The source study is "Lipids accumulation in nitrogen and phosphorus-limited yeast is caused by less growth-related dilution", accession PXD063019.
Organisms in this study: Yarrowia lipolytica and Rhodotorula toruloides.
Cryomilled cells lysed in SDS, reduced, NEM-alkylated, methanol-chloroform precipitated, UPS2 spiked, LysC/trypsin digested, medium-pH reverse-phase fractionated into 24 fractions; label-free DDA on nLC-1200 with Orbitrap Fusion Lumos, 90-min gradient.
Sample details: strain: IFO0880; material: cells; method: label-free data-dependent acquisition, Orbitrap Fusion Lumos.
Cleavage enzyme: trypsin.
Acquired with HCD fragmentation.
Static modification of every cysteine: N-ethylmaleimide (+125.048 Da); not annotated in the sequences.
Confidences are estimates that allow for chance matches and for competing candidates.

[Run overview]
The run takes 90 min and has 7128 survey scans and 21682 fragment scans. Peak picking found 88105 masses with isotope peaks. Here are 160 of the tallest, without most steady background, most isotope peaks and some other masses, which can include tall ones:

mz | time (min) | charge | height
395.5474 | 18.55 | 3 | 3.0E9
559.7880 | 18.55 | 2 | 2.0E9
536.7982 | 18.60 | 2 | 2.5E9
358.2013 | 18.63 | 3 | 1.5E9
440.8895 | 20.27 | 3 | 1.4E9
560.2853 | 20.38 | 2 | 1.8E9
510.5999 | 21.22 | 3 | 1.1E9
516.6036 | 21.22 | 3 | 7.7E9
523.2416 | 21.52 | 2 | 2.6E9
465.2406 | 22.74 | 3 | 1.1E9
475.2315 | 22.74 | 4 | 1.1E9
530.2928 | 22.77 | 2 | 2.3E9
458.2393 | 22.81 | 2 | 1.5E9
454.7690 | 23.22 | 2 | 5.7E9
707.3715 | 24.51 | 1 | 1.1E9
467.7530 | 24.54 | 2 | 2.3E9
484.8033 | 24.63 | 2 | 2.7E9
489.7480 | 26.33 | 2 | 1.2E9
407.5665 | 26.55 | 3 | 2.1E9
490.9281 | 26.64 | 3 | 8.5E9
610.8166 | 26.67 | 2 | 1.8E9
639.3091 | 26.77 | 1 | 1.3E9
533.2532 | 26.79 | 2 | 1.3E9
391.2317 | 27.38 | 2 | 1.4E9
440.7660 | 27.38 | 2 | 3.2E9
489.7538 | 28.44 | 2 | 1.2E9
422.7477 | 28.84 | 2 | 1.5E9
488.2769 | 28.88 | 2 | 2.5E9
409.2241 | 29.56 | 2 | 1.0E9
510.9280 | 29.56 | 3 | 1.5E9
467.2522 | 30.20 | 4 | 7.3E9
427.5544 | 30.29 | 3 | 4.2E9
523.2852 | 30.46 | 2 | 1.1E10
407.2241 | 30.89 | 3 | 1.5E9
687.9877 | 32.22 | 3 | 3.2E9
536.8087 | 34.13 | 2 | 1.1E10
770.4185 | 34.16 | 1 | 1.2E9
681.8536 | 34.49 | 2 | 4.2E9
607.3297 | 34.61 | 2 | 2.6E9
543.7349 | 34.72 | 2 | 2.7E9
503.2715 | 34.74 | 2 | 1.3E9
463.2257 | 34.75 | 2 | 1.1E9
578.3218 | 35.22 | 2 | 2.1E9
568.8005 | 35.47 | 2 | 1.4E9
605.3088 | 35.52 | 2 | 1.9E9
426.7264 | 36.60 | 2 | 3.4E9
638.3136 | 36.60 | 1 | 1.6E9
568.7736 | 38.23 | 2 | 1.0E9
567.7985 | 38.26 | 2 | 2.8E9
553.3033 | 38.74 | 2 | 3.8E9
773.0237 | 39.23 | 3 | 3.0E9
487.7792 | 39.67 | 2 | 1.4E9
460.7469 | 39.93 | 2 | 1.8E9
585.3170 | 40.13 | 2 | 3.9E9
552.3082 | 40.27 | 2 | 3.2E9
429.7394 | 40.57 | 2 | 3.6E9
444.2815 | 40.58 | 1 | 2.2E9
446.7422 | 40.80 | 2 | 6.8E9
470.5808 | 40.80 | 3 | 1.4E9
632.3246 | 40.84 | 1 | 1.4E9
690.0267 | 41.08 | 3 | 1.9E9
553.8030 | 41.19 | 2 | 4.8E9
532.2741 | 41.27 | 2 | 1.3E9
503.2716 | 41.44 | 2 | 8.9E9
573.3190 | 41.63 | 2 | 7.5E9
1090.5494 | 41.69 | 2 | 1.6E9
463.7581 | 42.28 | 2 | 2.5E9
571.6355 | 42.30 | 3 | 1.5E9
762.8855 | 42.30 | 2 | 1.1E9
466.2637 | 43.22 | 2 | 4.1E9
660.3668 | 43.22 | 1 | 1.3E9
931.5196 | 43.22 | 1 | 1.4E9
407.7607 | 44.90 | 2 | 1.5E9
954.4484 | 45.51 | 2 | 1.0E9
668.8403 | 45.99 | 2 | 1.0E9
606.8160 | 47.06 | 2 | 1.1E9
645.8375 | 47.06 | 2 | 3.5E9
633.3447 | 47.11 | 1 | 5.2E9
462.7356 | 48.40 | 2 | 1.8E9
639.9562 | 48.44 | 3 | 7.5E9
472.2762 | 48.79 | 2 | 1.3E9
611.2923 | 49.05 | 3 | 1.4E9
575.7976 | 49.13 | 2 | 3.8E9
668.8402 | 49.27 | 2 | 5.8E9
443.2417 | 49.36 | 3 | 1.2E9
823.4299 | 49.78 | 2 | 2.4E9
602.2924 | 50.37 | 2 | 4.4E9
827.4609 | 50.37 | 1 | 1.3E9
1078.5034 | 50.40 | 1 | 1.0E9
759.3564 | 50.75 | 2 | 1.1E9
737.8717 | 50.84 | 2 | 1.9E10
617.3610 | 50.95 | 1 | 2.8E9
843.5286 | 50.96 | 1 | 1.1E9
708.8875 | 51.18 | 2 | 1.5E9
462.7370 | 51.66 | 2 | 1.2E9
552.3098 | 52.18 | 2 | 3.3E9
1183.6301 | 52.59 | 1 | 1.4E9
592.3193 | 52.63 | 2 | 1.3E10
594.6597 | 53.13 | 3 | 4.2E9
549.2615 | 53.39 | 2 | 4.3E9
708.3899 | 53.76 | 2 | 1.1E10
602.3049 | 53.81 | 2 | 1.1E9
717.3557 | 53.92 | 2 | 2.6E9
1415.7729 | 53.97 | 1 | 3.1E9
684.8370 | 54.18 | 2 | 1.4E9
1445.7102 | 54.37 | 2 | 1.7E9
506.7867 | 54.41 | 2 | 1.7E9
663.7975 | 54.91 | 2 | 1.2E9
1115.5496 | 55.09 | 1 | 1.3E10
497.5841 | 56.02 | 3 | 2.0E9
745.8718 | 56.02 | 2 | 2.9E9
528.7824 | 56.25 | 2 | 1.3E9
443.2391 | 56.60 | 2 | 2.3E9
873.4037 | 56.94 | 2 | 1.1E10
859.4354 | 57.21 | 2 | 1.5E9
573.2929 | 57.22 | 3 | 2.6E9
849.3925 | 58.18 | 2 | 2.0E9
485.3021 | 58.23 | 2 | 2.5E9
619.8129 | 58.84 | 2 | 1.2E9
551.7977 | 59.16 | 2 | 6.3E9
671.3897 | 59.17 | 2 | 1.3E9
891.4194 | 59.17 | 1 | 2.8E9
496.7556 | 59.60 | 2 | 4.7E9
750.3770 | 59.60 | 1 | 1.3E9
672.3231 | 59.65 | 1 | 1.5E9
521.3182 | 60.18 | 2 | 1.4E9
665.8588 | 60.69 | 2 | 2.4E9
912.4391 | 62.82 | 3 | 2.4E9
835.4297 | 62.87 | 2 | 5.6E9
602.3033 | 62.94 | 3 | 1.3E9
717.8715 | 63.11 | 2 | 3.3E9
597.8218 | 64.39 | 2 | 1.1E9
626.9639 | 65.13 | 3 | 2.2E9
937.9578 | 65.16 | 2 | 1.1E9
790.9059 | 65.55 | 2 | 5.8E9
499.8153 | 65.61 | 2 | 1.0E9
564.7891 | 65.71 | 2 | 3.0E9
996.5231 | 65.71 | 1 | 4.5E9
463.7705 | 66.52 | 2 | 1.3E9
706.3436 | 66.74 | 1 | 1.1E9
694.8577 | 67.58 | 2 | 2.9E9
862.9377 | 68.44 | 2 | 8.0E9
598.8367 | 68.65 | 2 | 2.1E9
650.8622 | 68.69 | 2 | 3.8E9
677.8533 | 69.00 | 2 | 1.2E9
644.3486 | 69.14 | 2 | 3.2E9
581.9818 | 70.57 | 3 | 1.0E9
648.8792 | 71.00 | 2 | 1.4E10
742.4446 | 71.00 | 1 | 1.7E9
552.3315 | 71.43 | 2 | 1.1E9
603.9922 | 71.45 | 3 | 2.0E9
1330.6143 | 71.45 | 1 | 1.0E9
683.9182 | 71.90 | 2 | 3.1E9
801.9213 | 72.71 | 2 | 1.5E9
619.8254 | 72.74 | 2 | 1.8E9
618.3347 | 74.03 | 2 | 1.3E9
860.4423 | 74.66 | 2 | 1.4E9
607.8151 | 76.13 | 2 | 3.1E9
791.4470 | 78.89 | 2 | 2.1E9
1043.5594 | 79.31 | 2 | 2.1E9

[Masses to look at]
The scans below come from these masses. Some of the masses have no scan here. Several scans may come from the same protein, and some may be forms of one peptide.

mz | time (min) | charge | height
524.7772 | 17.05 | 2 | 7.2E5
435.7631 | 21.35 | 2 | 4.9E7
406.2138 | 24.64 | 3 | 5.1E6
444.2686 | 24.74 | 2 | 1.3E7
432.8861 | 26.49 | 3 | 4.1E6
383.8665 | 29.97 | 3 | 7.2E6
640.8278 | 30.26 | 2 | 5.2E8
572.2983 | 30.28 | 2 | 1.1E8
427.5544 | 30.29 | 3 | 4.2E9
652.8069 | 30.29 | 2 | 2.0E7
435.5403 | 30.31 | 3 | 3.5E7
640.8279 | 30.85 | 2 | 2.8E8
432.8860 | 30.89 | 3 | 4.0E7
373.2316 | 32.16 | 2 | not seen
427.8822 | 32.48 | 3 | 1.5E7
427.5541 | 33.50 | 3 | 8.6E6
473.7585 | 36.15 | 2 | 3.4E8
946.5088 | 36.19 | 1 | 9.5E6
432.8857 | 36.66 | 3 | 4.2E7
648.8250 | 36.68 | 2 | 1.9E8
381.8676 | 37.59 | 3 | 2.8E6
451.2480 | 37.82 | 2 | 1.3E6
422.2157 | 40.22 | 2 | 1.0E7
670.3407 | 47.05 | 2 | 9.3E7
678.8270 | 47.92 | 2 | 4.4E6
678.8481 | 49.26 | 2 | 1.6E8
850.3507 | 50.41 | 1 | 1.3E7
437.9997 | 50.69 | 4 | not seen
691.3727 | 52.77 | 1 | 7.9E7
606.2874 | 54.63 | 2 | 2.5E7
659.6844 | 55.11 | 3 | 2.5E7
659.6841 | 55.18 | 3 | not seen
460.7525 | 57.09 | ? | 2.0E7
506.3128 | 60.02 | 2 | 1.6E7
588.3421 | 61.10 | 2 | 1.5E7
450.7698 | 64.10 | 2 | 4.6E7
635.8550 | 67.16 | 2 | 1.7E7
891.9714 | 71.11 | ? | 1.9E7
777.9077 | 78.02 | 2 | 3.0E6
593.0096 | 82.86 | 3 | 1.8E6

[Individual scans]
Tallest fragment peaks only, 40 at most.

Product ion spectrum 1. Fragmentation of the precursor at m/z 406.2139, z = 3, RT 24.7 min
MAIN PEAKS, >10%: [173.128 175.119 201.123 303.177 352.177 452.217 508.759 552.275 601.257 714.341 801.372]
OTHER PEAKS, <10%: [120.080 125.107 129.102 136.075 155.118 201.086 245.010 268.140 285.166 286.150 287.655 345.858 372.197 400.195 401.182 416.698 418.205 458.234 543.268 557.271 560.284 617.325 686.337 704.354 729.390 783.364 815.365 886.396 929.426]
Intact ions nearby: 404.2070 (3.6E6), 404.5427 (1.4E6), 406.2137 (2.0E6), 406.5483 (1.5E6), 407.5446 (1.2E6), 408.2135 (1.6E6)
Putative peptide: LSIAEERDQR - 0.99
From: 40S ribosomal protein S4 (AAT19DRAFT_8696, A0A2T0AHZ5)
Ions assigned: 173.128 -> a2 | 175.119 -> y1 | 201.086 -> int. AE | 201.123 -> b2 | 285.166 -> y2-H2O | 286.150 -> y2-NH3 | 287.655 -> y4²⁺ | 303.177 -> y2 | 352.177 -> y5²⁺ | 400.195 -> y3-H2O | 401.182 -> y3-NH3 | 416.698 -> y6²⁺ | 418.205 -> y3 | 452.217 -> y7²⁺ | 508.759 -> y8²⁺ | 543.268 -> y9-H2O²⁺ | 552.275 -> y9²⁺ | 815.365 -> y6-NH3 | 886.396 -> y7-NH3

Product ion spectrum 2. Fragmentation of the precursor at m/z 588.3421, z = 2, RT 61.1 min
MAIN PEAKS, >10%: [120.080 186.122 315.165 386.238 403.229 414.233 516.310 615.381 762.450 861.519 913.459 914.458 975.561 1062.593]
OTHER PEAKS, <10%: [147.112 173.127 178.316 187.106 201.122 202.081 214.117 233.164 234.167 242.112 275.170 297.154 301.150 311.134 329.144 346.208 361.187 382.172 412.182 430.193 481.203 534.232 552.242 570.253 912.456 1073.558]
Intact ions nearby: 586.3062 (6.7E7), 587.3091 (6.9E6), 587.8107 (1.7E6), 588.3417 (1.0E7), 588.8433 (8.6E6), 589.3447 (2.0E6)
Putative peptide: LSNVFVIGAGAK - 0.99
From: 40S ribosomal protein S4 (AAT19DRAFT_8696, A0A2T0AHZ5)
Ions assigned: 120.080 -> Imm-F | 147.112 -> y1 | 173.127 -> a2 | 186.122 -> int. NV-CO | 201.122 -> b2 | 202.081 -> int. SN | 214.117 -> int. NV | 275.170 -> y3 | 297.154 -> b3-H2O | 301.150 -> int. SNV | 315.165 -> b3 | 346.208 -> y4 | 361.187 -> int. NVF | 386.238 -> a4 | 403.229 -> y5 | 414.233 -> b4 | 516.310 -> y6 | 615.381 -> y7 | 762.450 -> y8 | 861.519 -> y9 | 975.561 -> y10 | 1062.593 -> y11

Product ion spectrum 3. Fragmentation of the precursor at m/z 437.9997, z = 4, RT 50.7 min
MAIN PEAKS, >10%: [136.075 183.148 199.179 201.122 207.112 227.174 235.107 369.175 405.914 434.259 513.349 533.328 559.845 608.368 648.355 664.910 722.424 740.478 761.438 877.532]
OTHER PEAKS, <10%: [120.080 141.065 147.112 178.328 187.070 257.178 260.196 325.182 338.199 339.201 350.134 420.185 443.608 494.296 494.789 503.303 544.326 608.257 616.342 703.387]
Putative peptide: AYADLPIQHGGIPLRK - 0.99
From: RHTO0S07e03070g1_1 (FGENESH: predicted gene_7.72, A0A061B724)
Ions assigned: 136.075 -> Imm-Y | 147.112 -> y1 | 187.070 -> int. AD | 207.112 -> a2 | 235.107 -> b2 | 257.178 -> y4²⁺ | 339.201 -> int. PIQ | 350.134 -> int. YAD | 405.914 -> y11³⁺ | 443.608 -> y12³⁺ | 494.789 -> y9-NH3²⁺ | 503.303 -> y9²⁺ | 513.349 -> y4 | 559.845 -> y10²⁺ | 608.368 -> y11²⁺ | 664.910 -> y12²⁺ | 722.424 -> y13²⁺ | 740.478 -> y7 | 877.532 -> y8

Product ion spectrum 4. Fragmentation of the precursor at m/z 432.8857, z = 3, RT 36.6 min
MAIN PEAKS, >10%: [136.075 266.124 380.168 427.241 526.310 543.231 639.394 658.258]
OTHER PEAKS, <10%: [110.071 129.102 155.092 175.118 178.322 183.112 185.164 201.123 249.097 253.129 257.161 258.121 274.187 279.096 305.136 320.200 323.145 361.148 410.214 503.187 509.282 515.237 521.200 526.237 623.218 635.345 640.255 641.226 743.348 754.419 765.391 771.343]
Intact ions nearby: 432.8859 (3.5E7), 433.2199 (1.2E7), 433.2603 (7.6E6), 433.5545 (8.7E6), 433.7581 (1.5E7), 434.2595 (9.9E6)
Putative peptide: HQGGYDIVH(ox)VR - 0.90
From: 40S ribosomal protein S4 (AAT19DRAFT_8696, A0A2T0AHZ5)
Ions assigned: 110.071 -> Imm-H | 136.075 -> Imm-Y | 175.118 -> y1 | 249.097 -> b2-NH3 | 253.129 -> int. VH(ox) | 257.161 -> y2-NH3 | 266.124 -> b2 | 274.187 -> y2 | 279.096 -> int. YD | 305.136 -> b3-H2O | 320.200 -> y5²⁺ | 323.145 -> b3 | 380.168 -> b4 | 410.214 -> y3-NH3 | 427.241 -> y3 | 509.282 -> y4-NH3 | 515.237 -> a5 | 526.310 -> y4 | 543.231 -> b5 | 639.394 -> y5 | 641.226 -> b6-NH3 | 658.258 -> b6 | 743.348 -> a7 | 754.419 -> y6 | 771.343 -> b7

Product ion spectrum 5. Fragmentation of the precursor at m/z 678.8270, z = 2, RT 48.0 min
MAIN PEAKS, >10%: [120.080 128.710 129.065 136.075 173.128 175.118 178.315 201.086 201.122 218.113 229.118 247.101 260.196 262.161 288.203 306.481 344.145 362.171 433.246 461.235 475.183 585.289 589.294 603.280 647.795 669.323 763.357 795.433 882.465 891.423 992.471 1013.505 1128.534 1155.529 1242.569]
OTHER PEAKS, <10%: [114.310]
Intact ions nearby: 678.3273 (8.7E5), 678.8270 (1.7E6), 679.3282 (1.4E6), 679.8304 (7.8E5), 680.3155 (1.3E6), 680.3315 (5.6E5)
Putative peptide: DLDMSPLAEHTK - 0.90
From: RHTO0S10e05050g1_1 (RHTO0S_10e05050g, A0A061BDR4)
Ions assigned: 201.122 -> a2 | 229.118 -> b2 | 344.145 -> b3 | 475.183 -> b4 | 795.433 -> y7 | 882.465 -> y8 | 1013.505 -> y9 | 1128.534 -> y10

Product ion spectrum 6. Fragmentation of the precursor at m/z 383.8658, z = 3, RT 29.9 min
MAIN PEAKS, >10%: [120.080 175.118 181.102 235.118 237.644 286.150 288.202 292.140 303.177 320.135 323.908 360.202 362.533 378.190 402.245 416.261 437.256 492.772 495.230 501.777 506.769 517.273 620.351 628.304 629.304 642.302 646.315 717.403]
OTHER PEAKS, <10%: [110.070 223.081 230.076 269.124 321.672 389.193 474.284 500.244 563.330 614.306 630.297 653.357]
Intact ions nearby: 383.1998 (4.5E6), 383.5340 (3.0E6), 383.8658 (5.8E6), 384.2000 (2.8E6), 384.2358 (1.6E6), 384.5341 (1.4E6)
Putative peptide: M(ox)ERPGFLQR - 0.99
From: RHTO0S02e06458g1_1 (RHTO0S_02e06458g, A0A061APV2)
Ions assigned: 120.080 -> Imm-F | 175.118 -> y1 | 286.150 -> y2-NH3 | 303.177 -> y2 | 362.533 -> parent-CH4SO³⁺ | 378.190 -> parent-NH3³⁺ | 416.261 -> y3 | 437.256 -> y7²⁺ | 492.772 -> y8-H2O²⁺ | 501.777 -> y8²⁺ | 563.330 -> y4 | 620.351 -> y5 | 717.403 -> y6

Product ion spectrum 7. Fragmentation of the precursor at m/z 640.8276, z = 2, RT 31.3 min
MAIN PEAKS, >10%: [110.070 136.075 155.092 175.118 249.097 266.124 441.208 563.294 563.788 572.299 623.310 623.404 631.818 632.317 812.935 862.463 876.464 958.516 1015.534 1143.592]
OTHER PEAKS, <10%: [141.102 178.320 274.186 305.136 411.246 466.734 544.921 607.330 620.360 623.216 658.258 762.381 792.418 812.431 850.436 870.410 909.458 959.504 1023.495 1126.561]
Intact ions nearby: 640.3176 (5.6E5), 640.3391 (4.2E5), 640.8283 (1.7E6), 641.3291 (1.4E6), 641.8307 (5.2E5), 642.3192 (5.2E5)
Relative to scan 4, this peptide measures about 15.99 Da lighter. Shared peaks include that scan's b2, b6, y1 and y2. Moved by the same mass: that scan's y3 to 411.246, y5 to 623.404.
Putative peptide: HQGGYDIVHVR - 0.99
From: 40S ribosomal protein S4 (AAT19DRAFT_8696, A0A2T0AHZ5)
Ions assigned: 110.070 -> Imm-H | 136.075 -> Imm-Y | 175.118 -> y1 | 249.097 -> b2-NH3 | 266.124 -> b2 | 274.186 -> y2 | 305.136 -> b3-H2O | 411.246 -> y3 | 563.294 -> y10-H2O²⁺ | 563.788 -> y10-NH3²⁺ | 572.299 -> y10²⁺ | 623.404 -> y5 | 631.818 -> parent-H2O²⁺ | 632.317 -> parent-NH3²⁺ | 658.258 -> b6 | 870.410 -> b8 | 958.516 -> y8 | 1015.534 -> y9 | 1126.561 -> y10-NH3 | 1143.592 -> y10

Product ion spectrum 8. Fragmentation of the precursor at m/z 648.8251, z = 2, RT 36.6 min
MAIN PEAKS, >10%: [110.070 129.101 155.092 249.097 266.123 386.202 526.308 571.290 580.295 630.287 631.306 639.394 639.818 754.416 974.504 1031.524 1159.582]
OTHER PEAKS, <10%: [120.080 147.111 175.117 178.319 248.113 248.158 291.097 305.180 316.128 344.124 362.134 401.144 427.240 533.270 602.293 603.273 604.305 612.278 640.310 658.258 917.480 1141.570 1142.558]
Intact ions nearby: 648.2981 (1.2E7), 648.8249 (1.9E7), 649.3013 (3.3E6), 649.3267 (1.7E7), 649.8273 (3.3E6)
The same neutral mass as scan 4, at another charge and at about the same time. The peaks in common include scan 4's b2, b6, y1, y3, y4, y5 and y6.
Putative peptide: HQGGYDIVH(ox)VR - 0.75
From: 40S ribosomal protein S4 (AAT19DRAFT_8696, A0A2T0AHZ5), if the peptide is right
Ions assigned: 110.070 -> Imm-H | 175.117 -> y1 | 248.113 -> b2-H2O | 249.097 -> b2-NH3 | 266.123 -> b2 | 427.240 -> y3 | 526.308 -> y4 | 571.290 -> y10-H2O²⁺ | 580.295 -> y10²⁺ | 639.394 -> y5 | 639.818 -> parent-H2O²⁺ | 640.310 -> parent-NH3²⁺ | 658.258 -> b6 | 754.416 -> y6 | 917.480 -> y7 | 974.504 -> y8 | 1031.524 -> y9 | 1141.570 -> y10-H2O | 1142.558 -> y10-NH3 | 1159.582 -> y10

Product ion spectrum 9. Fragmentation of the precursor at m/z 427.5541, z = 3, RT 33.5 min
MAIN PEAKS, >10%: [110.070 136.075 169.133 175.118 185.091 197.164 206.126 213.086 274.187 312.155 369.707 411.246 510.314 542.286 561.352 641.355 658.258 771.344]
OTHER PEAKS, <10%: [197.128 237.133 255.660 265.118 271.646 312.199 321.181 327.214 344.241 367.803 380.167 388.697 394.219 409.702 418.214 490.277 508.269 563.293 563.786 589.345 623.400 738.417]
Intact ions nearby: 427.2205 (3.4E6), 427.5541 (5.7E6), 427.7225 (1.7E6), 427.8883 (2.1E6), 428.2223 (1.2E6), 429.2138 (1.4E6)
Same neutral mass as scan 7, in a different charge state, but 2 min later. Recurring here: scan 7's b6, y1, y2, y3 and y5.
Putative peptide: HQGGYDIVHVR - 0.99
From: 40S ribosomal protein S4 (AAT19DRAFT_8696, A0A2T0AHZ5)
Ions assigned: 110.070 -> Imm-H | 136.075 -> Imm-Y | 175.118 -> y1 | 206.126 -> y3²⁺ | 237.133 -> int. VH | 255.660 -> y4²⁺ | 274.187 -> y2 | 312.199 -> y5²⁺ | 380.167 -> b4 | 394.219 -> y3-NH3 | 411.246 -> y3 | 508.269 -> y9²⁺ | 510.314 -> y4 | 563.293 -> y10-H2O²⁺ | 563.786 -> y10-NH3²⁺ | 623.400 -> y5 | 658.258 -> b6 | 738.417 -> y6 | 771.344 -> b7

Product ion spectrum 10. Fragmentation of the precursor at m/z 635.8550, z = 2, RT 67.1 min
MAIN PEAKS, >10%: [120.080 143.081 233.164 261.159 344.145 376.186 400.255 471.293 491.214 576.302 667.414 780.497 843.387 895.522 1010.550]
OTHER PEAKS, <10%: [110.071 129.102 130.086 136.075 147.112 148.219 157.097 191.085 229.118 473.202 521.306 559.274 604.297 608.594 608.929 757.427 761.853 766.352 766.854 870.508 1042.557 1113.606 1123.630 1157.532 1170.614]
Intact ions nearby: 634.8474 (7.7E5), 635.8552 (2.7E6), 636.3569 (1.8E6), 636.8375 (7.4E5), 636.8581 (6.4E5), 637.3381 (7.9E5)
Putative peptide: FIDDLPVAPGVK - 0.99
From: RHTO0S07e03070g1_1 (FGENESH: predicted gene_7.72, A0A061B724)
Ions assigned: 120.080 -> Imm-F | 129.102 -> y1-H2O | 130.086 -> y1-NH3 | 147.112 -> y1 | 157.097 -> int. GV | 229.118 -> int. ID | 233.164 -> a2 | 261.159 -> b2 | 344.145 -> int. IDD | 376.186 -> b3 | 400.255 -> y4 | 471.293 -> y5 | 473.202 -> b4-H2O | 491.214 -> b4 | 521.306 -> int. PVAPGV | 576.302 -> a5 | 604.297 -> b5 | 667.414 -> y7 | 780.497 -> y8 | 895.522 -> y9 | 1010.550 -> y10 | 1123.630 -> y11

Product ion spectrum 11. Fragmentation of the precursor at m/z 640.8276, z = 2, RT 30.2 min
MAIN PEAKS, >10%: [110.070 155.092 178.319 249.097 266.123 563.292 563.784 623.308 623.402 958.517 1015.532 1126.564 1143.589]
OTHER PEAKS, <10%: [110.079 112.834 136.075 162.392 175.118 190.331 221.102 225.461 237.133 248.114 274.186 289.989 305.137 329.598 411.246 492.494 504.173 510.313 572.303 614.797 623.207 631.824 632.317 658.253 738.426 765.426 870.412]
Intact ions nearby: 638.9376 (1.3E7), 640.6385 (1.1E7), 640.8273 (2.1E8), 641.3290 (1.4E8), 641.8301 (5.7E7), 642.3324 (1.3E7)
Same precursor as scan 7. Recurring here: that scan's y1, y2, y3, y5, y8, y9, y10 and y10²⁺.
Putative peptide: HQGGYDIVHVR - 0.99
From: 40S ribosomal protein S4 (AAT19DRAFT_8696, A0A2T0AHZ5)
Ions assigned: 110.070 -> Imm-H | 136.075 -> Imm-Y | 175.118 -> y1 | 237.133 -> int. VH | 248.114 -> b2-H2O | 249.097 -> b2-NH3 | 266.123 -> b2 | 274.186 -> y2 | 305.137 -> b3-H2O | 411.246 -> y3 | 510.313 -> y4 | 563.292 -> y10-H2O²⁺ | 563.784 -> y10-NH3²⁺ | 572.303 -> y10²⁺ | 623.402 -> y5 | 631.824 -> parent-H2O²⁺ | 632.317 -> parent-NH3²⁺ | 658.253 -> b6 | 738.426 -> y6 | 870.412 -> b8 | 958.517 -> y8 | 1015.532 -> y9 | 1126.564 -> y10-NH3 | 1143.589 -> y10

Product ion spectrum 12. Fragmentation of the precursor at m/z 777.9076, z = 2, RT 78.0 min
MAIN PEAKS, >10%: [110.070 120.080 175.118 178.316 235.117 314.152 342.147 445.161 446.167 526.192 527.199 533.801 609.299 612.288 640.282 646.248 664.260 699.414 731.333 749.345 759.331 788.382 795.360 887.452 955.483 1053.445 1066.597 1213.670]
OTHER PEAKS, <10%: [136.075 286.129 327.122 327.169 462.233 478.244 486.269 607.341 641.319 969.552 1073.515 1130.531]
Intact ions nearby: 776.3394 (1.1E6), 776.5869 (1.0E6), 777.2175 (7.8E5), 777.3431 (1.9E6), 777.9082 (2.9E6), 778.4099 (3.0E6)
Putative peptide: CLFPNGVVLSPQR - 0.99
From: BY PROTMAP: gi|472586985|gb|EMS24484.1| phosphatase activator [Rhodosporidium toruloides NP11] gi|647394830|emb|CDR36064.1| RHTO0S01e13410g1_1 [Rhodosporidium toruloides] (FGENESH: predicted gene_2.311, A0A0K3CDQ1)
Ions assigned: 120.080 -> Imm-F | 175.118 -> y1 | 314.152 -> a2 | 342.147 -> b2 | 533.801 -> y10²⁺ | 607.341 -> y11²⁺ | 699.414 -> y6 | 955.483 -> b8 | 969.552 -> y9 | 1066.597 -> y10 | 1213.670 -> y11

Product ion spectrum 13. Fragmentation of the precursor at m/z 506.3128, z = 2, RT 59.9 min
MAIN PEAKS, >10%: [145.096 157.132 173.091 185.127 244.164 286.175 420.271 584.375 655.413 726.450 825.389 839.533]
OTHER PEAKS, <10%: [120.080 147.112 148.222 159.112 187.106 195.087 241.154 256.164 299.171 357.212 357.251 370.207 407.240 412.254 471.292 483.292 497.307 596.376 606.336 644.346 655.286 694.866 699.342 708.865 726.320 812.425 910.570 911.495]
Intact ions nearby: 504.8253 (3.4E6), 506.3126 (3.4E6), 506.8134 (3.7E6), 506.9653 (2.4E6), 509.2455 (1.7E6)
Putative peptide: TALAALNLPK - 0.99
From: glucan endo-1,3-beta-D-glucosidase (FGENESH: predicted gene_1.298, A0A0K3C707)
Ions assigned: 145.096 -> a2 | 147.112 -> y1 | 157.132 -> int. AL-CO | 173.091 -> b2 | 185.127 -> int. AL | 244.164 -> y2 | 256.164 -> int. ALA | 286.175 -> b3 | 299.171 -> int. ALN | 357.212 -> b4 | 357.251 -> y3 | 370.207 -> int. AALN | 412.254 -> int. ALNL | 420.271 -> y8²⁺ | 471.292 -> y4 | 497.307 -> parent-H2O²⁺ | 584.375 -> y5 | 655.413 -> y6 | 726.450 -> y7 | 839.533 -> y8 | 910.570 -> y9

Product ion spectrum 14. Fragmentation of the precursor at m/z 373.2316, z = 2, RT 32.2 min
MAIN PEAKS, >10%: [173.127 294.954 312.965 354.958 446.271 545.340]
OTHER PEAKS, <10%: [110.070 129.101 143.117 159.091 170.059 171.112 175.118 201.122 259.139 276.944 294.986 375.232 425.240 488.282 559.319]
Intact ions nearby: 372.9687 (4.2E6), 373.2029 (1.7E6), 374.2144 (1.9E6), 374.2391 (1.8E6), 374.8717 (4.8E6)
Putative peptide: SLVAVTR - 0.60; or SLVSLAR - 0.20
More than one sequence is compatible with the scan.
From: RHTO0S04e04170g1_1 (RHTO0S_04e04170g, A0A061AP63), if the peptide is right
Ions assigned (first sequence): 173.127 -> a2 | 175.118 -> y1 | 201.122 -> b2 | 259.139 -> y2-NH3 | 375.232 -> y3 | 446.271 -> y4 | 545.340 -> y5

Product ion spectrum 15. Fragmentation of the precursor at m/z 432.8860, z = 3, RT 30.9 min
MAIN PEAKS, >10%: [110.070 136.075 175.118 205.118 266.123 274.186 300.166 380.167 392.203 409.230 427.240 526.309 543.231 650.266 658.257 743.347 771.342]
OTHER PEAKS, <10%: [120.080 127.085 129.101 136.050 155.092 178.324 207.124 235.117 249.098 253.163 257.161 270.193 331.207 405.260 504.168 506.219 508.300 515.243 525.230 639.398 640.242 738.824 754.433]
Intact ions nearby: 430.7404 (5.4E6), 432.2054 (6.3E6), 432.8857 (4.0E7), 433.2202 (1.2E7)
Same precursor as scan 4, but 6 min earlier. The peaks in common include scan 4's b5, b6, b7, y1, y2, y3, y4 and y5.
Putative peptide: HQGGYDIVH(ox)VR - 0.90
From: 40S ribosomal protein S4 (AAT19DRAFT_8696, A0A2T0AHZ5)
Ions assigned: 110.070 -> Imm-H | 136.075 -> Imm-Y | 175.118 -> y1 | 249.098 -> b2-NH3 | 257.161 -> y2-NH3 | 266.123 -> b2 | 274.186 -> y2 | 380.167 -> b4 | 409.230 -> y3-H2O | 427.240 -> y3 | 508.300 -> y4-H2O | 526.309 -> y4 | 543.231 -> b5 | 639.398 -> y5 | 640.242 -> b6-H2O | 658.257 -> b6 | 743.347 -> a7 | 771.342 -> b7

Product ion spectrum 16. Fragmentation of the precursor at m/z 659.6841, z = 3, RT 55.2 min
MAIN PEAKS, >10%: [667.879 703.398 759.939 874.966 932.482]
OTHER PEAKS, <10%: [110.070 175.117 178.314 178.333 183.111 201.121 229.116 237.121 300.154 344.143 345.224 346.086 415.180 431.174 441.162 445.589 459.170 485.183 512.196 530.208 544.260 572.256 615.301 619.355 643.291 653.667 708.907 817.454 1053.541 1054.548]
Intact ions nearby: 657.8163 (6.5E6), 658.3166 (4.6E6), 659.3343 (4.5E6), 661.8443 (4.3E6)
Putative peptide: IDDDLAPPATQLRPEAVR - 0.99
From: RHTO0S03e02190g1_1 (RHTO0S_03e02190g, A0A061ARS6)
Ions assigned: 175.117 -> y1 | 201.121 -> a2 | 229.116 -> b2 | 300.154 -> int. DLA | 344.143 -> b3 | 345.224 -> y3 | 346.086 -> int. DDD | 415.180 -> int. DDLA | 431.174 -> a4 | 441.162 -> b4-H2O | 459.170 -> b4 | 544.260 -> a5 | 572.256 -> b5 | 615.301 -> a6 | 619.355 -> y11²⁺ | 643.291 -> b6 | 667.879 -> y12²⁺ | 703.398 -> y13²⁺ | 759.939 -> y14²⁺ | 817.454 -> y15²⁺ | 874.966 -> y16²⁺ | 932.482 -> y17²⁺

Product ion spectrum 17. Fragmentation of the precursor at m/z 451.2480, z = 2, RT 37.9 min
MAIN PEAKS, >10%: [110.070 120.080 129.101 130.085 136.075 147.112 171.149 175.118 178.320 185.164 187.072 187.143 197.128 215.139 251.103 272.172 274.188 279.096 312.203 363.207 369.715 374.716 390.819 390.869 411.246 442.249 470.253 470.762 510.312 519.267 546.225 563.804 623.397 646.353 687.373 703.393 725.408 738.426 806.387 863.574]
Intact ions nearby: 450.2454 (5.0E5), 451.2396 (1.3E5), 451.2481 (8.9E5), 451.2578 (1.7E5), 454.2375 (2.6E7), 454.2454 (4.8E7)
Compared with scan 9, the neutral mass is about 379.16 Da lighter. Shared peaks include scan 9's y1, y2, y3, y4, y5, y5²⁺ and y6. Shifted by that mass: scan 9's b6 to 279.096 (b2 here).
Putative peptide: YDIVHVR - 0.99
From: 40S ribosomal protein S4 (AAT19DRAFT_8696, A0A2T0AHZ5)
Ions assigned: 110.070 -> Imm-H | 136.075 -> Imm-Y | 175.118 -> y1 | 251.103 -> a2 | 274.188 -> y2 | 279.096 -> b2 | 312.203 -> y5²⁺ | 369.715 -> y6²⁺ | 411.246 -> y3 | 510.312 -> y4 | 623.397 -> y5 | 738.426 -> y6

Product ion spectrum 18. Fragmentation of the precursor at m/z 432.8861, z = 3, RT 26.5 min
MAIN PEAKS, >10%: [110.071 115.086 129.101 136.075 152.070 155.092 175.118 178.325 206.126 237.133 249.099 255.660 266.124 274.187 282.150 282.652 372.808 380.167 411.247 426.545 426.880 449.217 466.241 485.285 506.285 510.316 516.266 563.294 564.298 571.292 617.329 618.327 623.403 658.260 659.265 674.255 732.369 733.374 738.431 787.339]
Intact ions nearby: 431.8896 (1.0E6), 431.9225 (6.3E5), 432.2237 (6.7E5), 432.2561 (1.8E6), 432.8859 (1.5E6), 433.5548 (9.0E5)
Putative peptide: unidentified

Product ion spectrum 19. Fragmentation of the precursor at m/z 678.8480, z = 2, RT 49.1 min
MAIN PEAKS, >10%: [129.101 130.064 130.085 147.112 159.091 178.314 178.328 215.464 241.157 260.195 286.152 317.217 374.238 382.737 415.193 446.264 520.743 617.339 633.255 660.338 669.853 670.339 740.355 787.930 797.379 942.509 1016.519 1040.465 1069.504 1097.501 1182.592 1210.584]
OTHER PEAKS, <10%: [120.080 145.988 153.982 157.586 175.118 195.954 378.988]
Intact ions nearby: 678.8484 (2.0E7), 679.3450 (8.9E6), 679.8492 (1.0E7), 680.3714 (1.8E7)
Putative peptide: REEPLDGWGGIK - 0.99
From: Uncharacterized protein (Rt10032_c04g1941, A0A511KES8)
Ions assigned: 129.101 -> y1-H2O | 130.085 -> y1-NH3 | 147.112 -> y1 | 159.091 -> Imm-W | 260.195 -> y2 | 286.152 -> b2 | 317.217 -> y3 | 374.238 -> y4 | 415.193 -> b3 | 520.743 -> b9²⁺ | 617.339 -> y6 | 670.339 -> parent-NH3²⁺ | 740.355 -> b6 | 797.379 -> b7 | 942.509 -> y9 | 1040.465 -> b9 | 1069.504 -> a10 | 1097.501 -> b10 | 1182.592 -> y11-H2O | 1210.584 -> b11

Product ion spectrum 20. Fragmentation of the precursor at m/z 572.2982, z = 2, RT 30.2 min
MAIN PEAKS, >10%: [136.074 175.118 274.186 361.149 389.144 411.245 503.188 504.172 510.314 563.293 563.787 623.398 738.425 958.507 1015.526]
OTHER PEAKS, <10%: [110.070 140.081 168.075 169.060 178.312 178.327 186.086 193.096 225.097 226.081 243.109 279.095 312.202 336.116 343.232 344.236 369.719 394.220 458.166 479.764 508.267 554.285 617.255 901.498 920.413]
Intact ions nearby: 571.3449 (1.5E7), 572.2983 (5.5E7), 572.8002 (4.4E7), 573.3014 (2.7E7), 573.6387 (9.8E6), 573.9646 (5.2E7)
Relative to scan 9, this peptide measures about 137.06 Da lighter. Shared peaks include scan 9's y1, y2, y3, y4, y5, y5²⁺, y6 and y9²⁺. Shifted by that mass: scan 9's b4 to 243.109 (b3 here).
Putative peptide: QGGYDIVHVR - 0.99
From: 40S ribosomal protein S4 (AAT19DRAFT_8696, A0A2T0AHZ5)
Ions assigned: 110.070 -> Imm-H | 136.074 -> Imm-Y | 168.075 -> b2-H2O | 169.060 -> b2-NH3 | 175.118 -> y1 | 186.086 -> b2 | 225.097 -> b3-H2O | 226.081 -> b3-NH3 | 243.109 -> b3 | 274.186 -> y2 | 279.095 -> int. YD | 312.202 -> y5²⁺ | 336.116 -> int. GYD | 369.719 -> y6²⁺ | 389.144 -> b4-NH3 | 394.220 -> y3-NH3 | 411.245 -> y3 | 479.764 -> y8²⁺ | 503.188 -> b5-H2O | 504.172 -> b5-NH3 | 508.267 -> y9²⁺ | 510.314 -> y4 | 563.293 -> parent-H2O²⁺ | 563.787 -> parent-NH3²⁺ | 617.255 -> b6-NH3 | 623.398 -> y5 | 738.425 -> y6 | 901.498 -> y7 | 958.507 -> y8 | 1015.526 -> y9

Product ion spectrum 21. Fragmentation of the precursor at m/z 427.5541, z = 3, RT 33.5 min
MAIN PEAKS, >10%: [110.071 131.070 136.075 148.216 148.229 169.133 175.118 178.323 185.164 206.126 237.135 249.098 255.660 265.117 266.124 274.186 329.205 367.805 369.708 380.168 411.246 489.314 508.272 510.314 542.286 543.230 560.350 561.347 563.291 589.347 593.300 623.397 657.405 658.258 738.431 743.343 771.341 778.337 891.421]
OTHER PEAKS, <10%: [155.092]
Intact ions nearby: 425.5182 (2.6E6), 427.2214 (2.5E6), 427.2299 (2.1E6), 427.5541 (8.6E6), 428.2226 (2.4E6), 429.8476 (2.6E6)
The same precursor as scan 9 and at about the same time. The peaks in common include that scan's y2, y3, y3²⁺, y4, y4²⁺, y5, y6 and y9²⁺.
Putative peptide: HQGGYDIVHVR - 0.99
From: 40S ribosomal protein S4 (AAT19DRAFT_8696, A0A2T0AHZ5)
Ions assigned: 110.071 -> Imm-H | 136.075 -> Imm-Y | 175.118 -> y1 | 206.126 -> y3²⁺ | 237.135 -> int. VH | 249.098 -> b2-NH3 | 255.660 -> y4²⁺ | 266.124 -> b2 | 274.186 -> y2 | 380.168 -> b4 | 411.246 -> y3 | 508.272 -> y9²⁺ | 510.314 -> y4 | 543.230 -> b5 | 563.291 -> y10-H2O²⁺ | 623.397 -> y5 | 658.258 -> b6 | 738.431 -> y6 | 743.343 -> a7 | 771.341 -> b7

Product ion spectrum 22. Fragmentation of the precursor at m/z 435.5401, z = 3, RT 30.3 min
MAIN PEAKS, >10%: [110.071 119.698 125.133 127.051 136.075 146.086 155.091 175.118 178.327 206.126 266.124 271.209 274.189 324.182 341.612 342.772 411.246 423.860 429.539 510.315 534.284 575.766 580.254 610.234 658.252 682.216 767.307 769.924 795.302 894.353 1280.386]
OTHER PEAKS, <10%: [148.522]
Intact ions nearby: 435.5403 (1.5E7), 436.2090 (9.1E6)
Against scan 7, this peptide measures about 23.96 Da heavier. Recurring here: that scan's b2, y1, y2 and y3. Shifted by that mass: scan 7's b6 to 682.216, b8 to 894.353.
Putative peptide: HQGGYDIVHVR plus an aluminium ion in place of three protons (+23.958 Da), site not determined - 0.90
From: 40S ribosomal protein S4 (AAT19DRAFT_8696, A0A2T0AHZ5)
Ions assigned: 110.071 -> Imm-H | 136.075 -> Imm-Y | 175.118 -> y1 | 206.126 -> y3²⁺ | 266.124 -> b2 | 274.189 -> y2 | 341.612 -> b6²⁺ | 411.246 -> y3 | 429.539 -> parent-H2O³⁺ | 510.315 -> y4 | 575.766 -> y10-NH3²⁺ | 682.216 -> b6 | 767.307 -> a7 | 795.302 -> b7 | 894.353 -> b8

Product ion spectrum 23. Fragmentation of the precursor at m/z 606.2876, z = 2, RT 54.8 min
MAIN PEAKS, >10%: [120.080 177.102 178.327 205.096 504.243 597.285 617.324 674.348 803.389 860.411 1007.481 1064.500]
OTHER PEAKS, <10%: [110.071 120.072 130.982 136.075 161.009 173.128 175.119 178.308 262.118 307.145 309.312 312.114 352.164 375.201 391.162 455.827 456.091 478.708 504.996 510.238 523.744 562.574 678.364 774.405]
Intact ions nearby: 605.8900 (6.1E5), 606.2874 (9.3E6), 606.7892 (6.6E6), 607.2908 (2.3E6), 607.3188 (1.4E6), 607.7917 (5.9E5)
Putative peptide: FGFGEGIEAER - 0.99
From: Mitochondrial ribosomal protein subunit L20-domain containing protein (AAT19DRAFT_9632, A0A2T0A2S9)
Ions assigned: 120.080 -> Imm-F | 175.119 -> y1 | 177.102 -> a2 | 205.096 -> b2 | 262.118 -> int. GFG | 352.164 -> b3 | 375.201 -> y3 | 391.162 -> int. GFGE | 504.243 -> y4 | 523.744 -> y10-H2O²⁺ | 597.285 -> parent-H2O²⁺ | 617.324 -> y5 | 674.348 -> y6 | 803.389 -> y7 | 860.411 -> y8 | 1007.481 -> y9 | 1064.500 -> y10

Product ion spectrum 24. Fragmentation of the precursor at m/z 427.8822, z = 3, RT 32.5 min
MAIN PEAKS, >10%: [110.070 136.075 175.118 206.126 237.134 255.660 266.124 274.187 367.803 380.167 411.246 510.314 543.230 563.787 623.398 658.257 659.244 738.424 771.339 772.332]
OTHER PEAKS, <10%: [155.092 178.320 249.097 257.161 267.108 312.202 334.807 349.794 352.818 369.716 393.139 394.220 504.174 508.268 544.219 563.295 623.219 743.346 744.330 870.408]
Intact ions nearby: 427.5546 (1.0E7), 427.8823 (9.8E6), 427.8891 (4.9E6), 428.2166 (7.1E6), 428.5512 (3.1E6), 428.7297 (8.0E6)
Putative peptide: HQGGYDIVHVR isolated at M+1 - 0.75; or HQ(deam)GGYDIVHVR - 0.10
The 1 Da shift has two readings: isotope or deamidation.
From: 40S ribosomal protein S4 (AAT19DRAFT_8696, A0A2T0AHZ5)
Ions assigned (first sequence): 110.070 -> Imm-H | 136.075 -> Imm-Y | 175.118 -> y1 | 206.126 -> y3²⁺ | 237.134 -> int. VH | 249.097 -> b2-NH3 | 255.660 -> y4²⁺ | 257.161 -> y2-NH3 | 266.124 -> b2 | 274.187 -> y2 | 312.202 -> y5²⁺ | 369.716 -> y6²⁺ | 380.167 -> b4 | 393.139 -> int. GGYD | 394.220 -> y3-NH3 | 411.246 -> y3 | 508.268 -> y9²⁺ | 510.314 -> y4 | 543.230 -> b5 | 563.295 -> y10-H2O²⁺ | 563.787 -> y10-NH3²⁺ | 623.398 -> y5 | 658.257 -> b6 | 738.424 -> y6 | 743.346 -> a7 | 771.339 -> b7 | 870.408 -> b8

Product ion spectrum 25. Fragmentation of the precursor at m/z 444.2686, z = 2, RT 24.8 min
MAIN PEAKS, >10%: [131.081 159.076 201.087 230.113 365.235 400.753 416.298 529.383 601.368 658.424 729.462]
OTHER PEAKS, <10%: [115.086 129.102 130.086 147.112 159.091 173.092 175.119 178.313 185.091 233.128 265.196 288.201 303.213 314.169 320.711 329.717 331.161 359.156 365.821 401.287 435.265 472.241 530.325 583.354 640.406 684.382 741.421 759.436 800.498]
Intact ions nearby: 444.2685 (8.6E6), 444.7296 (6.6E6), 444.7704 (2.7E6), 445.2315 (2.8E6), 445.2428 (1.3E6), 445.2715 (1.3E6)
Putative peptide: SAAELLRK - 0.99
From: RHTO0S03e02190g1_1 (RHTO0S_03e02190g, A0A061ARS6)
Ions assigned: 129.102 -> y1-H2O | 130.086 -> y1-NH3 | 131.081 -> a2 | 147.112 -> y1 | 159.076 -> b2 | 173.092 -> int. AE-CO | 201.087 -> int. AE | 230.113 -> b3 | 265.196 -> y4²⁺ | 303.213 -> y2 | 314.169 -> int. AEL | 320.711 -> y5-H2O²⁺ | 329.717 -> y5²⁺ | 331.161 -> a4 | 359.156 -> b4 | 365.235 -> y6²⁺ | 400.753 -> y7²⁺ | 416.298 -> y3 | 435.265 -> parent-H2O²⁺ | 472.241 -> b5 | 529.383 -> y4 | 658.424 -> y5 | 729.462 -> y6 | 741.421 -> b7 | 800.498 -> y7

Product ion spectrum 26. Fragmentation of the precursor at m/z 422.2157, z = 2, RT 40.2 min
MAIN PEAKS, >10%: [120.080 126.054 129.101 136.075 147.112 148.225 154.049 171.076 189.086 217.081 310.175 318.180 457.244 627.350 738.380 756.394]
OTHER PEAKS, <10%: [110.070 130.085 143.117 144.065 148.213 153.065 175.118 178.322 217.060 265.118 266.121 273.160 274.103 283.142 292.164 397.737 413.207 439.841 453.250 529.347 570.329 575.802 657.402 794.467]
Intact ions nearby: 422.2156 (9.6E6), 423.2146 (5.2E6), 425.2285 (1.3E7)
Putative peptide: SEGLFYK - 0.99
From: RHTO0S03e02190g1_1 (RHTO0S_03e02190g, A0A061ARS6)
Ions assigned: 120.080 -> Imm-F | 129.101 -> y1-H2O | 130.085 -> y1-NH3 | 136.075 -> Imm-Y | 147.112 -> y1 | 189.086 -> a2 | 217.081 -> b2 | 274.103 -> b3 | 292.164 -> y2-H2O | 310.175 -> y2 | 318.180 -> int. GLF | 413.207 -> parent-H2O²⁺ | 457.244 -> y3 | 570.329 -> y4 | 627.350 -> y5 | 738.380 -> y6-H2O | 756.394 -> y6

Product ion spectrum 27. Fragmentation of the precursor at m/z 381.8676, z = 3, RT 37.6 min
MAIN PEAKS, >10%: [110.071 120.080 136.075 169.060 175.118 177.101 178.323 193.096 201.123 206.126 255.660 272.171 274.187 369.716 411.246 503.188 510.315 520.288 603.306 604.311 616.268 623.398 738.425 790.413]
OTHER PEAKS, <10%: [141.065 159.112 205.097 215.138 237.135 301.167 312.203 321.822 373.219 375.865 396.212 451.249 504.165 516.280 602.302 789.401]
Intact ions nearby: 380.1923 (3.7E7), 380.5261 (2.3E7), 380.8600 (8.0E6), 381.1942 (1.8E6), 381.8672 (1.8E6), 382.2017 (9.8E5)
The same neutral mass as scan 20, at another charge, but 7 min later. Shared peaks include scan 20's y1, y2, y3, y4, y5, y5²⁺, y6 and y6²⁺.
Putative peptide: QGGYDIVHVR - 0.99
From: 40S ribosomal protein S4 (AAT19DRAFT_8696, A0A2T0AHZ5)
Ions assigned: 110.071 -> Imm-H | 136.075 -> Imm-Y | 169.060 -> b2-NH3 | 175.118 -> y1 | 206.126 -> y3²⁺ | 237.135 -> int. VH | 255.660 -> y4²⁺ | 274.187 -> y2 | 301.167 -> y7³⁺ | 312.203 -> y5²⁺ | 369.716 -> y6²⁺ | 375.865 -> parent-H2O³⁺ | 411.246 -> y3 | 451.249 -> y7²⁺ | 503.188 -> b5-H2O | 510.315 -> y4 | 616.268 -> b6-H2O | 623.398 -> y5 | 738.425 -> y6

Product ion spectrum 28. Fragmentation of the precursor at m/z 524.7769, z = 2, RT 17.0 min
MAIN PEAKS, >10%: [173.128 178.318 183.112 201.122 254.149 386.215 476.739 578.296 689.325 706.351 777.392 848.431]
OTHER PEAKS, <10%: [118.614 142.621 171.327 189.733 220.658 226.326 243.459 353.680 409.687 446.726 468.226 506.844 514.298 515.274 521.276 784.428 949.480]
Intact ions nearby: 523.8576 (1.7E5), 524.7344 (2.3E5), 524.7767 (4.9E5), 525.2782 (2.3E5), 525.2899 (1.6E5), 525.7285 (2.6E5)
Putative peptide: VTAAQGAGM(ox)VK - 0.99
From: 30S ribosomal protein S10 (FGENESH: predicted gene_9.434, A0A0K3CKL1)
Ions assigned: 173.128 -> a2 | 183.112 -> b2-H2O | 201.122 -> b2 | 254.149 -> b3-H2O | 353.680 -> y7²⁺ | 514.298 -> y6-CH4SO | 521.276 -> y5 | 578.296 -> y6 | 689.325 -> y7-NH3 | 706.351 -> y7 | 777.392 -> y8 | 784.428 -> y9-CH4SO | 848.431 -> y9 | 949.480 -> y10

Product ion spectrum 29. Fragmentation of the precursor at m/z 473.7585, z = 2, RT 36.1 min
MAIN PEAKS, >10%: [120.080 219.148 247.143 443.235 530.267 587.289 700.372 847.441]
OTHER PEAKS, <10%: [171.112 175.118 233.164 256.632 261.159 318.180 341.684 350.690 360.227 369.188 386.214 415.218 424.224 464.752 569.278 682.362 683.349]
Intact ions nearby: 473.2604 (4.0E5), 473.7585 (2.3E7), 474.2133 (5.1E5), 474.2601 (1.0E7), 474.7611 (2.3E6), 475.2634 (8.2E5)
Putative peptide: VFLGSGPGGR - 0.99
From: RHTO0S07e03070g1_1 (FGENESH: predicted gene_7.72, A0A061B724)
Ions assigned: 120.080 -> Imm-F | 171.112 -> int. LG | 175.118 -> y1 | 219.148 -> a2 | 233.164 -> int. FL-CO | 247.143 -> b2 | 256.632 -> y6-H2O²⁺ | 261.159 -> int. FL | 318.180 -> int. FLG | 341.684 -> y8-H2O²⁺ | 350.690 -> y8²⁺ | 360.227 -> b3 | 369.188 -> y4-NH3 | 386.214 -> y4 | 415.218 -> y9-H2O²⁺ | 424.224 -> y9²⁺ | 443.235 -> y5 | 464.752 -> parent-H2O²⁺ | 530.267 -> y6 | 569.278 -> y7-H2O | 587.289 -> y7 | 682.362 -> y8-H2O | 683.349 -> y8-NH3 | 700.372 -> y8 | 847.441 -> y9

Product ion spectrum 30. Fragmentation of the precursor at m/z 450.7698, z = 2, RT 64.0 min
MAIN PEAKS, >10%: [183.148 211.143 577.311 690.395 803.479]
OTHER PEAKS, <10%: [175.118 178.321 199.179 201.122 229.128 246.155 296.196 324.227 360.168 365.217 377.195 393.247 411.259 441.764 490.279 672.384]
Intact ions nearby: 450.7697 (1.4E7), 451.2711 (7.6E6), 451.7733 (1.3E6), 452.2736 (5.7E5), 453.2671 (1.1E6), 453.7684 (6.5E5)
Putative peptide: PLLSLMAR - 0.99
From: RHTO0S07e03070g1_1 (FGENESH: predicted gene_7.72, A0A061B724)
Ions assigned: 175.118 -> y1 | 183.148 -> a2 | 201.122 -> int. LS | 211.143 -> b2 | 229.128 -> y2-NH3 | 246.155 -> y2 | 324.227 -> b3 | 360.168 -> y3-NH3 | 377.195 -> y3 | 393.247 -> b4-H2O | 411.259 -> b4 | 441.764 -> parent-H2O²⁺ | 490.279 -> y4 | 577.311 -> y5 | 672.384 -> y6-H2O | 690.395 -> y6 | 803.479 -> y7

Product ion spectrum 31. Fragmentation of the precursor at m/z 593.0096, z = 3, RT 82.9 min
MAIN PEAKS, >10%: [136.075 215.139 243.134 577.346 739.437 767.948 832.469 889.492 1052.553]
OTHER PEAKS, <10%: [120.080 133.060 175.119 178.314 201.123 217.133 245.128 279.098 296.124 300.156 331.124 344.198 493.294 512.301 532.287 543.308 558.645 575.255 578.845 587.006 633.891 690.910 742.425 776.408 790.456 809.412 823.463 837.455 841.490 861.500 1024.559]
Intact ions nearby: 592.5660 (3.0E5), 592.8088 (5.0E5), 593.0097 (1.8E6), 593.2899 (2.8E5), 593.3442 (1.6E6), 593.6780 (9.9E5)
Putative peptide: LQ(deam)GPNLPRPLLSLMAR - 0.90
From: RHTO0S07e03070g1_1 (FGENESH: predicted gene_7.72, A0A061B724)
Ions assigned: 175.119 -> y1 | 201.123 -> int. LS | 215.139 -> a2 | 243.134 -> b2 | 300.156 -> b3 | 493.294 -> y13³⁺ | 512.301 -> y14³⁺ | 577.346 -> y10²⁺ | 587.006 -> parent-H2O³⁺ | 633.891 -> y11²⁺ | 690.910 -> y12²⁺ | 739.437 -> y13²⁺ | 767.948 -> y14²⁺ | 823.463 -> y15-H2O²⁺ | 832.469 -> y15²⁺

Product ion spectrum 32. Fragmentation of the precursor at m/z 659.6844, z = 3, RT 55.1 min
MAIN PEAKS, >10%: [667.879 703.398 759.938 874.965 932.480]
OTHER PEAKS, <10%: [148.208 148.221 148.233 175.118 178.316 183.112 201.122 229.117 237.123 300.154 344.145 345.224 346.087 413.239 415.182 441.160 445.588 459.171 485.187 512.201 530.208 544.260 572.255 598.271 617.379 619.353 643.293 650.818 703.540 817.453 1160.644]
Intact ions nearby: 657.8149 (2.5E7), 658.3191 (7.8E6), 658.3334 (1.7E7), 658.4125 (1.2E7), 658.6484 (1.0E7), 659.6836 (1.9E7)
The same precursor as scan 16 and at about the same time. Shared peaks include scan 16's y3, y11²⁺, y12²⁺, y13²⁺, y14²⁺, y15²⁺, y16²⁺ and y17²⁺.
Putative peptide: IDDDLAPPATQLRPEAVR - 0.99
From: RHTO0S03e02190g1_1 (RHTO0S_03e02190g, A0A061ARS6)
Ions assigned: 175.118 -> y1 | 201.122 -> a2 | 229.117 -> b2 | 300.154 -> int. DLA | 344.145 -> b3 | 345.224 -> y3 | 346.087 -> int. DDD | 415.182 -> int. DDLA | 441.160 -> b4-H2O | 459.171 -> b4 | 544.260 -> a5 | 572.255 -> b5 | 619.353 -> y11²⁺ | 643.293 -> b6 | 667.879 -> y12²⁺ | 703.398 -> y13²⁺ | 759.938 -> y14²⁺ | 817.453 -> y15²⁺ | 874.965 -> y16²⁺ | 932.480 -> y17²⁺

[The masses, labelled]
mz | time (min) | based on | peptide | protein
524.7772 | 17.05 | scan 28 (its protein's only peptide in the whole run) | VTAAQGAGM(ox)VK | 30S ribosomal protein S10 (A0A0K3CKL1) (rests on one peptide)
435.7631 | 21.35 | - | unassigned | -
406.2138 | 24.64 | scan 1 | LSIAEERDQR | 40S ribosomal protein S4 (A0A2T0AHZ5)
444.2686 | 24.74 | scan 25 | SAAELLRK | RHTO0S03e02190g1_1 (A0A061ARS6)
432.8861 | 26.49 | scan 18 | unassigned | -
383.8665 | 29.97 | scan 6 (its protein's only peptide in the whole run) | M(ox)ERPGFLQR | RHTO0S02e06458g1_1 (A0A061APV2) (rests on one peptide)
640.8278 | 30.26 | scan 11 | HQGGYDIVHVR | 40S ribosomal protein S4 (A0A2T0AHZ5)
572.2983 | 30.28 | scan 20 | QGGYDIVHVR | 40S ribosomal protein S4 (A0A2T0AHZ5)
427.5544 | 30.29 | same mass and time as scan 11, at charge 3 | HQGGYDIVHVR | 40S ribosomal protein S4 (A0A2T0AHZ5)
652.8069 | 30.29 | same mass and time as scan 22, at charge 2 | HQGGYDIVHVR with an aluminium ion in place of three protons (+23.958 Da); the site is not settled | 40S ribosomal protein S4 (A0A2T0AHZ5)
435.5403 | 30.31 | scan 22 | HQGGYDIVHVR with an aluminium ion in place of three protons (+23.958 Da) (unlocalised) | 40S ribosomal protein S4 (A0A2T0AHZ5)
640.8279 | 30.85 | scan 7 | HQGGYDIVHVR | 40S ribosomal protein S4 (A0A2T0AHZ5)
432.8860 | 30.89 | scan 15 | HQGGYDIVH(ox)VR | 40S ribosomal protein S4 (A0A2T0AHZ5)
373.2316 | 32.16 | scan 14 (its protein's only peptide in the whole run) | SLVAVTR (uncertain) | RHTO0S04e04170g1_1 (A0A061AP63), if the peptide is right (rests on one peptide)
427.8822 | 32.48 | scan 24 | HQGGYDIVHVR isolated at M+1 (uncertain) | 40S ribosomal protein S4 (A0A2T0AHZ5)
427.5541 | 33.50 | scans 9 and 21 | HQGGYDIVHVR | 40S ribosomal protein S4 (A0A2T0AHZ5)
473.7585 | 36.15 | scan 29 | VFLGSGPGGR | RHTO0S07e03070g1_1 (A0A061B724)
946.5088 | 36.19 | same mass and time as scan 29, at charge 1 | VFLGSGPGGR | RHTO0S07e03070g1_1 (A0A061B724)
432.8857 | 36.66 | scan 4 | HQGGYDIVH(ox)VR | 40S ribosomal protein S4 (A0A2T0AHZ5)
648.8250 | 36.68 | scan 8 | HQGGYDIVH(ox)VR (uncertain) | 40S ribosomal protein S4 (A0A2T0AHZ5), if the peptide is right
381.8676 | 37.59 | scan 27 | QGGYDIVHVR | 40S ribosomal protein S4 (A0A2T0AHZ5)
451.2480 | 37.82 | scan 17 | YDIVHVR | 40S ribosomal protein S4 (A0A2T0AHZ5)
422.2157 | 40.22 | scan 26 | SEGLFYK | RHTO0S03e02190g1_1 (A0A061ARS6)
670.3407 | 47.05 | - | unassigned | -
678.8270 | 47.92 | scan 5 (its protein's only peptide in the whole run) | DLDMSPLAEHTK | RHTO0S10e05050g1_1 (A0A061BDR4) (rests on one peptide)
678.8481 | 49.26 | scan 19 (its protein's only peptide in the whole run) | REEPLDGWGGIK | Uncharacterized protein (A0A511KES8) (rests on one peptide)
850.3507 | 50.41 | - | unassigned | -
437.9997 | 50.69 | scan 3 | AYADLPIQHGGIPLRK | RHTO0S07e03070g1_1 (A0A061B724)
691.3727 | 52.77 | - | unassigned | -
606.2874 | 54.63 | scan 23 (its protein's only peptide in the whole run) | FGFGEGIEAER | Mitochondrial ribosomal protein subunit L20-domain containing protein (A0A2T0A2S9) (rests on one peptide)
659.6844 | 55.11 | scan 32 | IDDDLAPPATQLRPEAVR | RHTO0S03e02190g1_1 (A0A061ARS6)
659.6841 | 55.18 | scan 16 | IDDDLAPPATQLRPEAVR | RHTO0S03e02190g1_1 (A0A061ARS6)
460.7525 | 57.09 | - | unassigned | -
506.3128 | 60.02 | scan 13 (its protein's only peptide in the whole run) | TALAALNLPK | glucan endo-1,3-beta-D-glucosidase (A0A0K3C707) (rests on one peptide)
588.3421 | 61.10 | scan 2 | LSNVFVIGAGAK | 40S ribosomal protein S4 (A0A2T0AHZ5)
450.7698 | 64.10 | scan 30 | PLLSLMAR | RHTO0S07e03070g1_1 (A0A061B724)
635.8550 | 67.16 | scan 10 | FIDDLPVAPGVK | RHTO0S07e03070g1_1 (A0A061B724)
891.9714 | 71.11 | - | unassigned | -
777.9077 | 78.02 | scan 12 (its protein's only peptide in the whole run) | CLFPNGVVLSPQR | BY PROTMAP: gi|472586985|gb|EMS24484.1| phosphatase activator [Rhodosporidium toruloides NP11] gi|647394830|emb|CDR36064.1| RHTO0S01e13410g1_1 [Rhodosporidium toruloides] (A0A0K3CDQ1) (rests on one peptide)
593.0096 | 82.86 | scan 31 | LQ(deam)GPNLPRPLLSLMAR | RHTO0S07e03070g1_1 (A0A061B724)

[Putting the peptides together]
- Scans 1, 2, 4, 7, 9, 11, 15, 17, 20, 21, 22, 24 and 27: 5 peptides of 40S ribosomal protein S4 (AAT19DRAFT_8696, A0A2T0AHZ5). These scans cover residues 201-211, 222-233 and 246-255 of its 264 residues. Scan 8 may belong here too.
- Scans 3, 10, 29, 30 and 31: 5 peptides of RHTO0S07e03070g1_1 (FGENESH: predicted gene_7.72, A0A061B724). These scans cover residues 40-49, 285-300, 319-330 and 357-372 of its 379 residues.
- Scans 16, 25, 26 and 32: 3 peptides of RHTO0S03e02190g1_1 (RHTO0S_03e02190g, A0A061ARS6). These scans cover residues 392-409, 706-712 and 968-975 of its 1215 residues.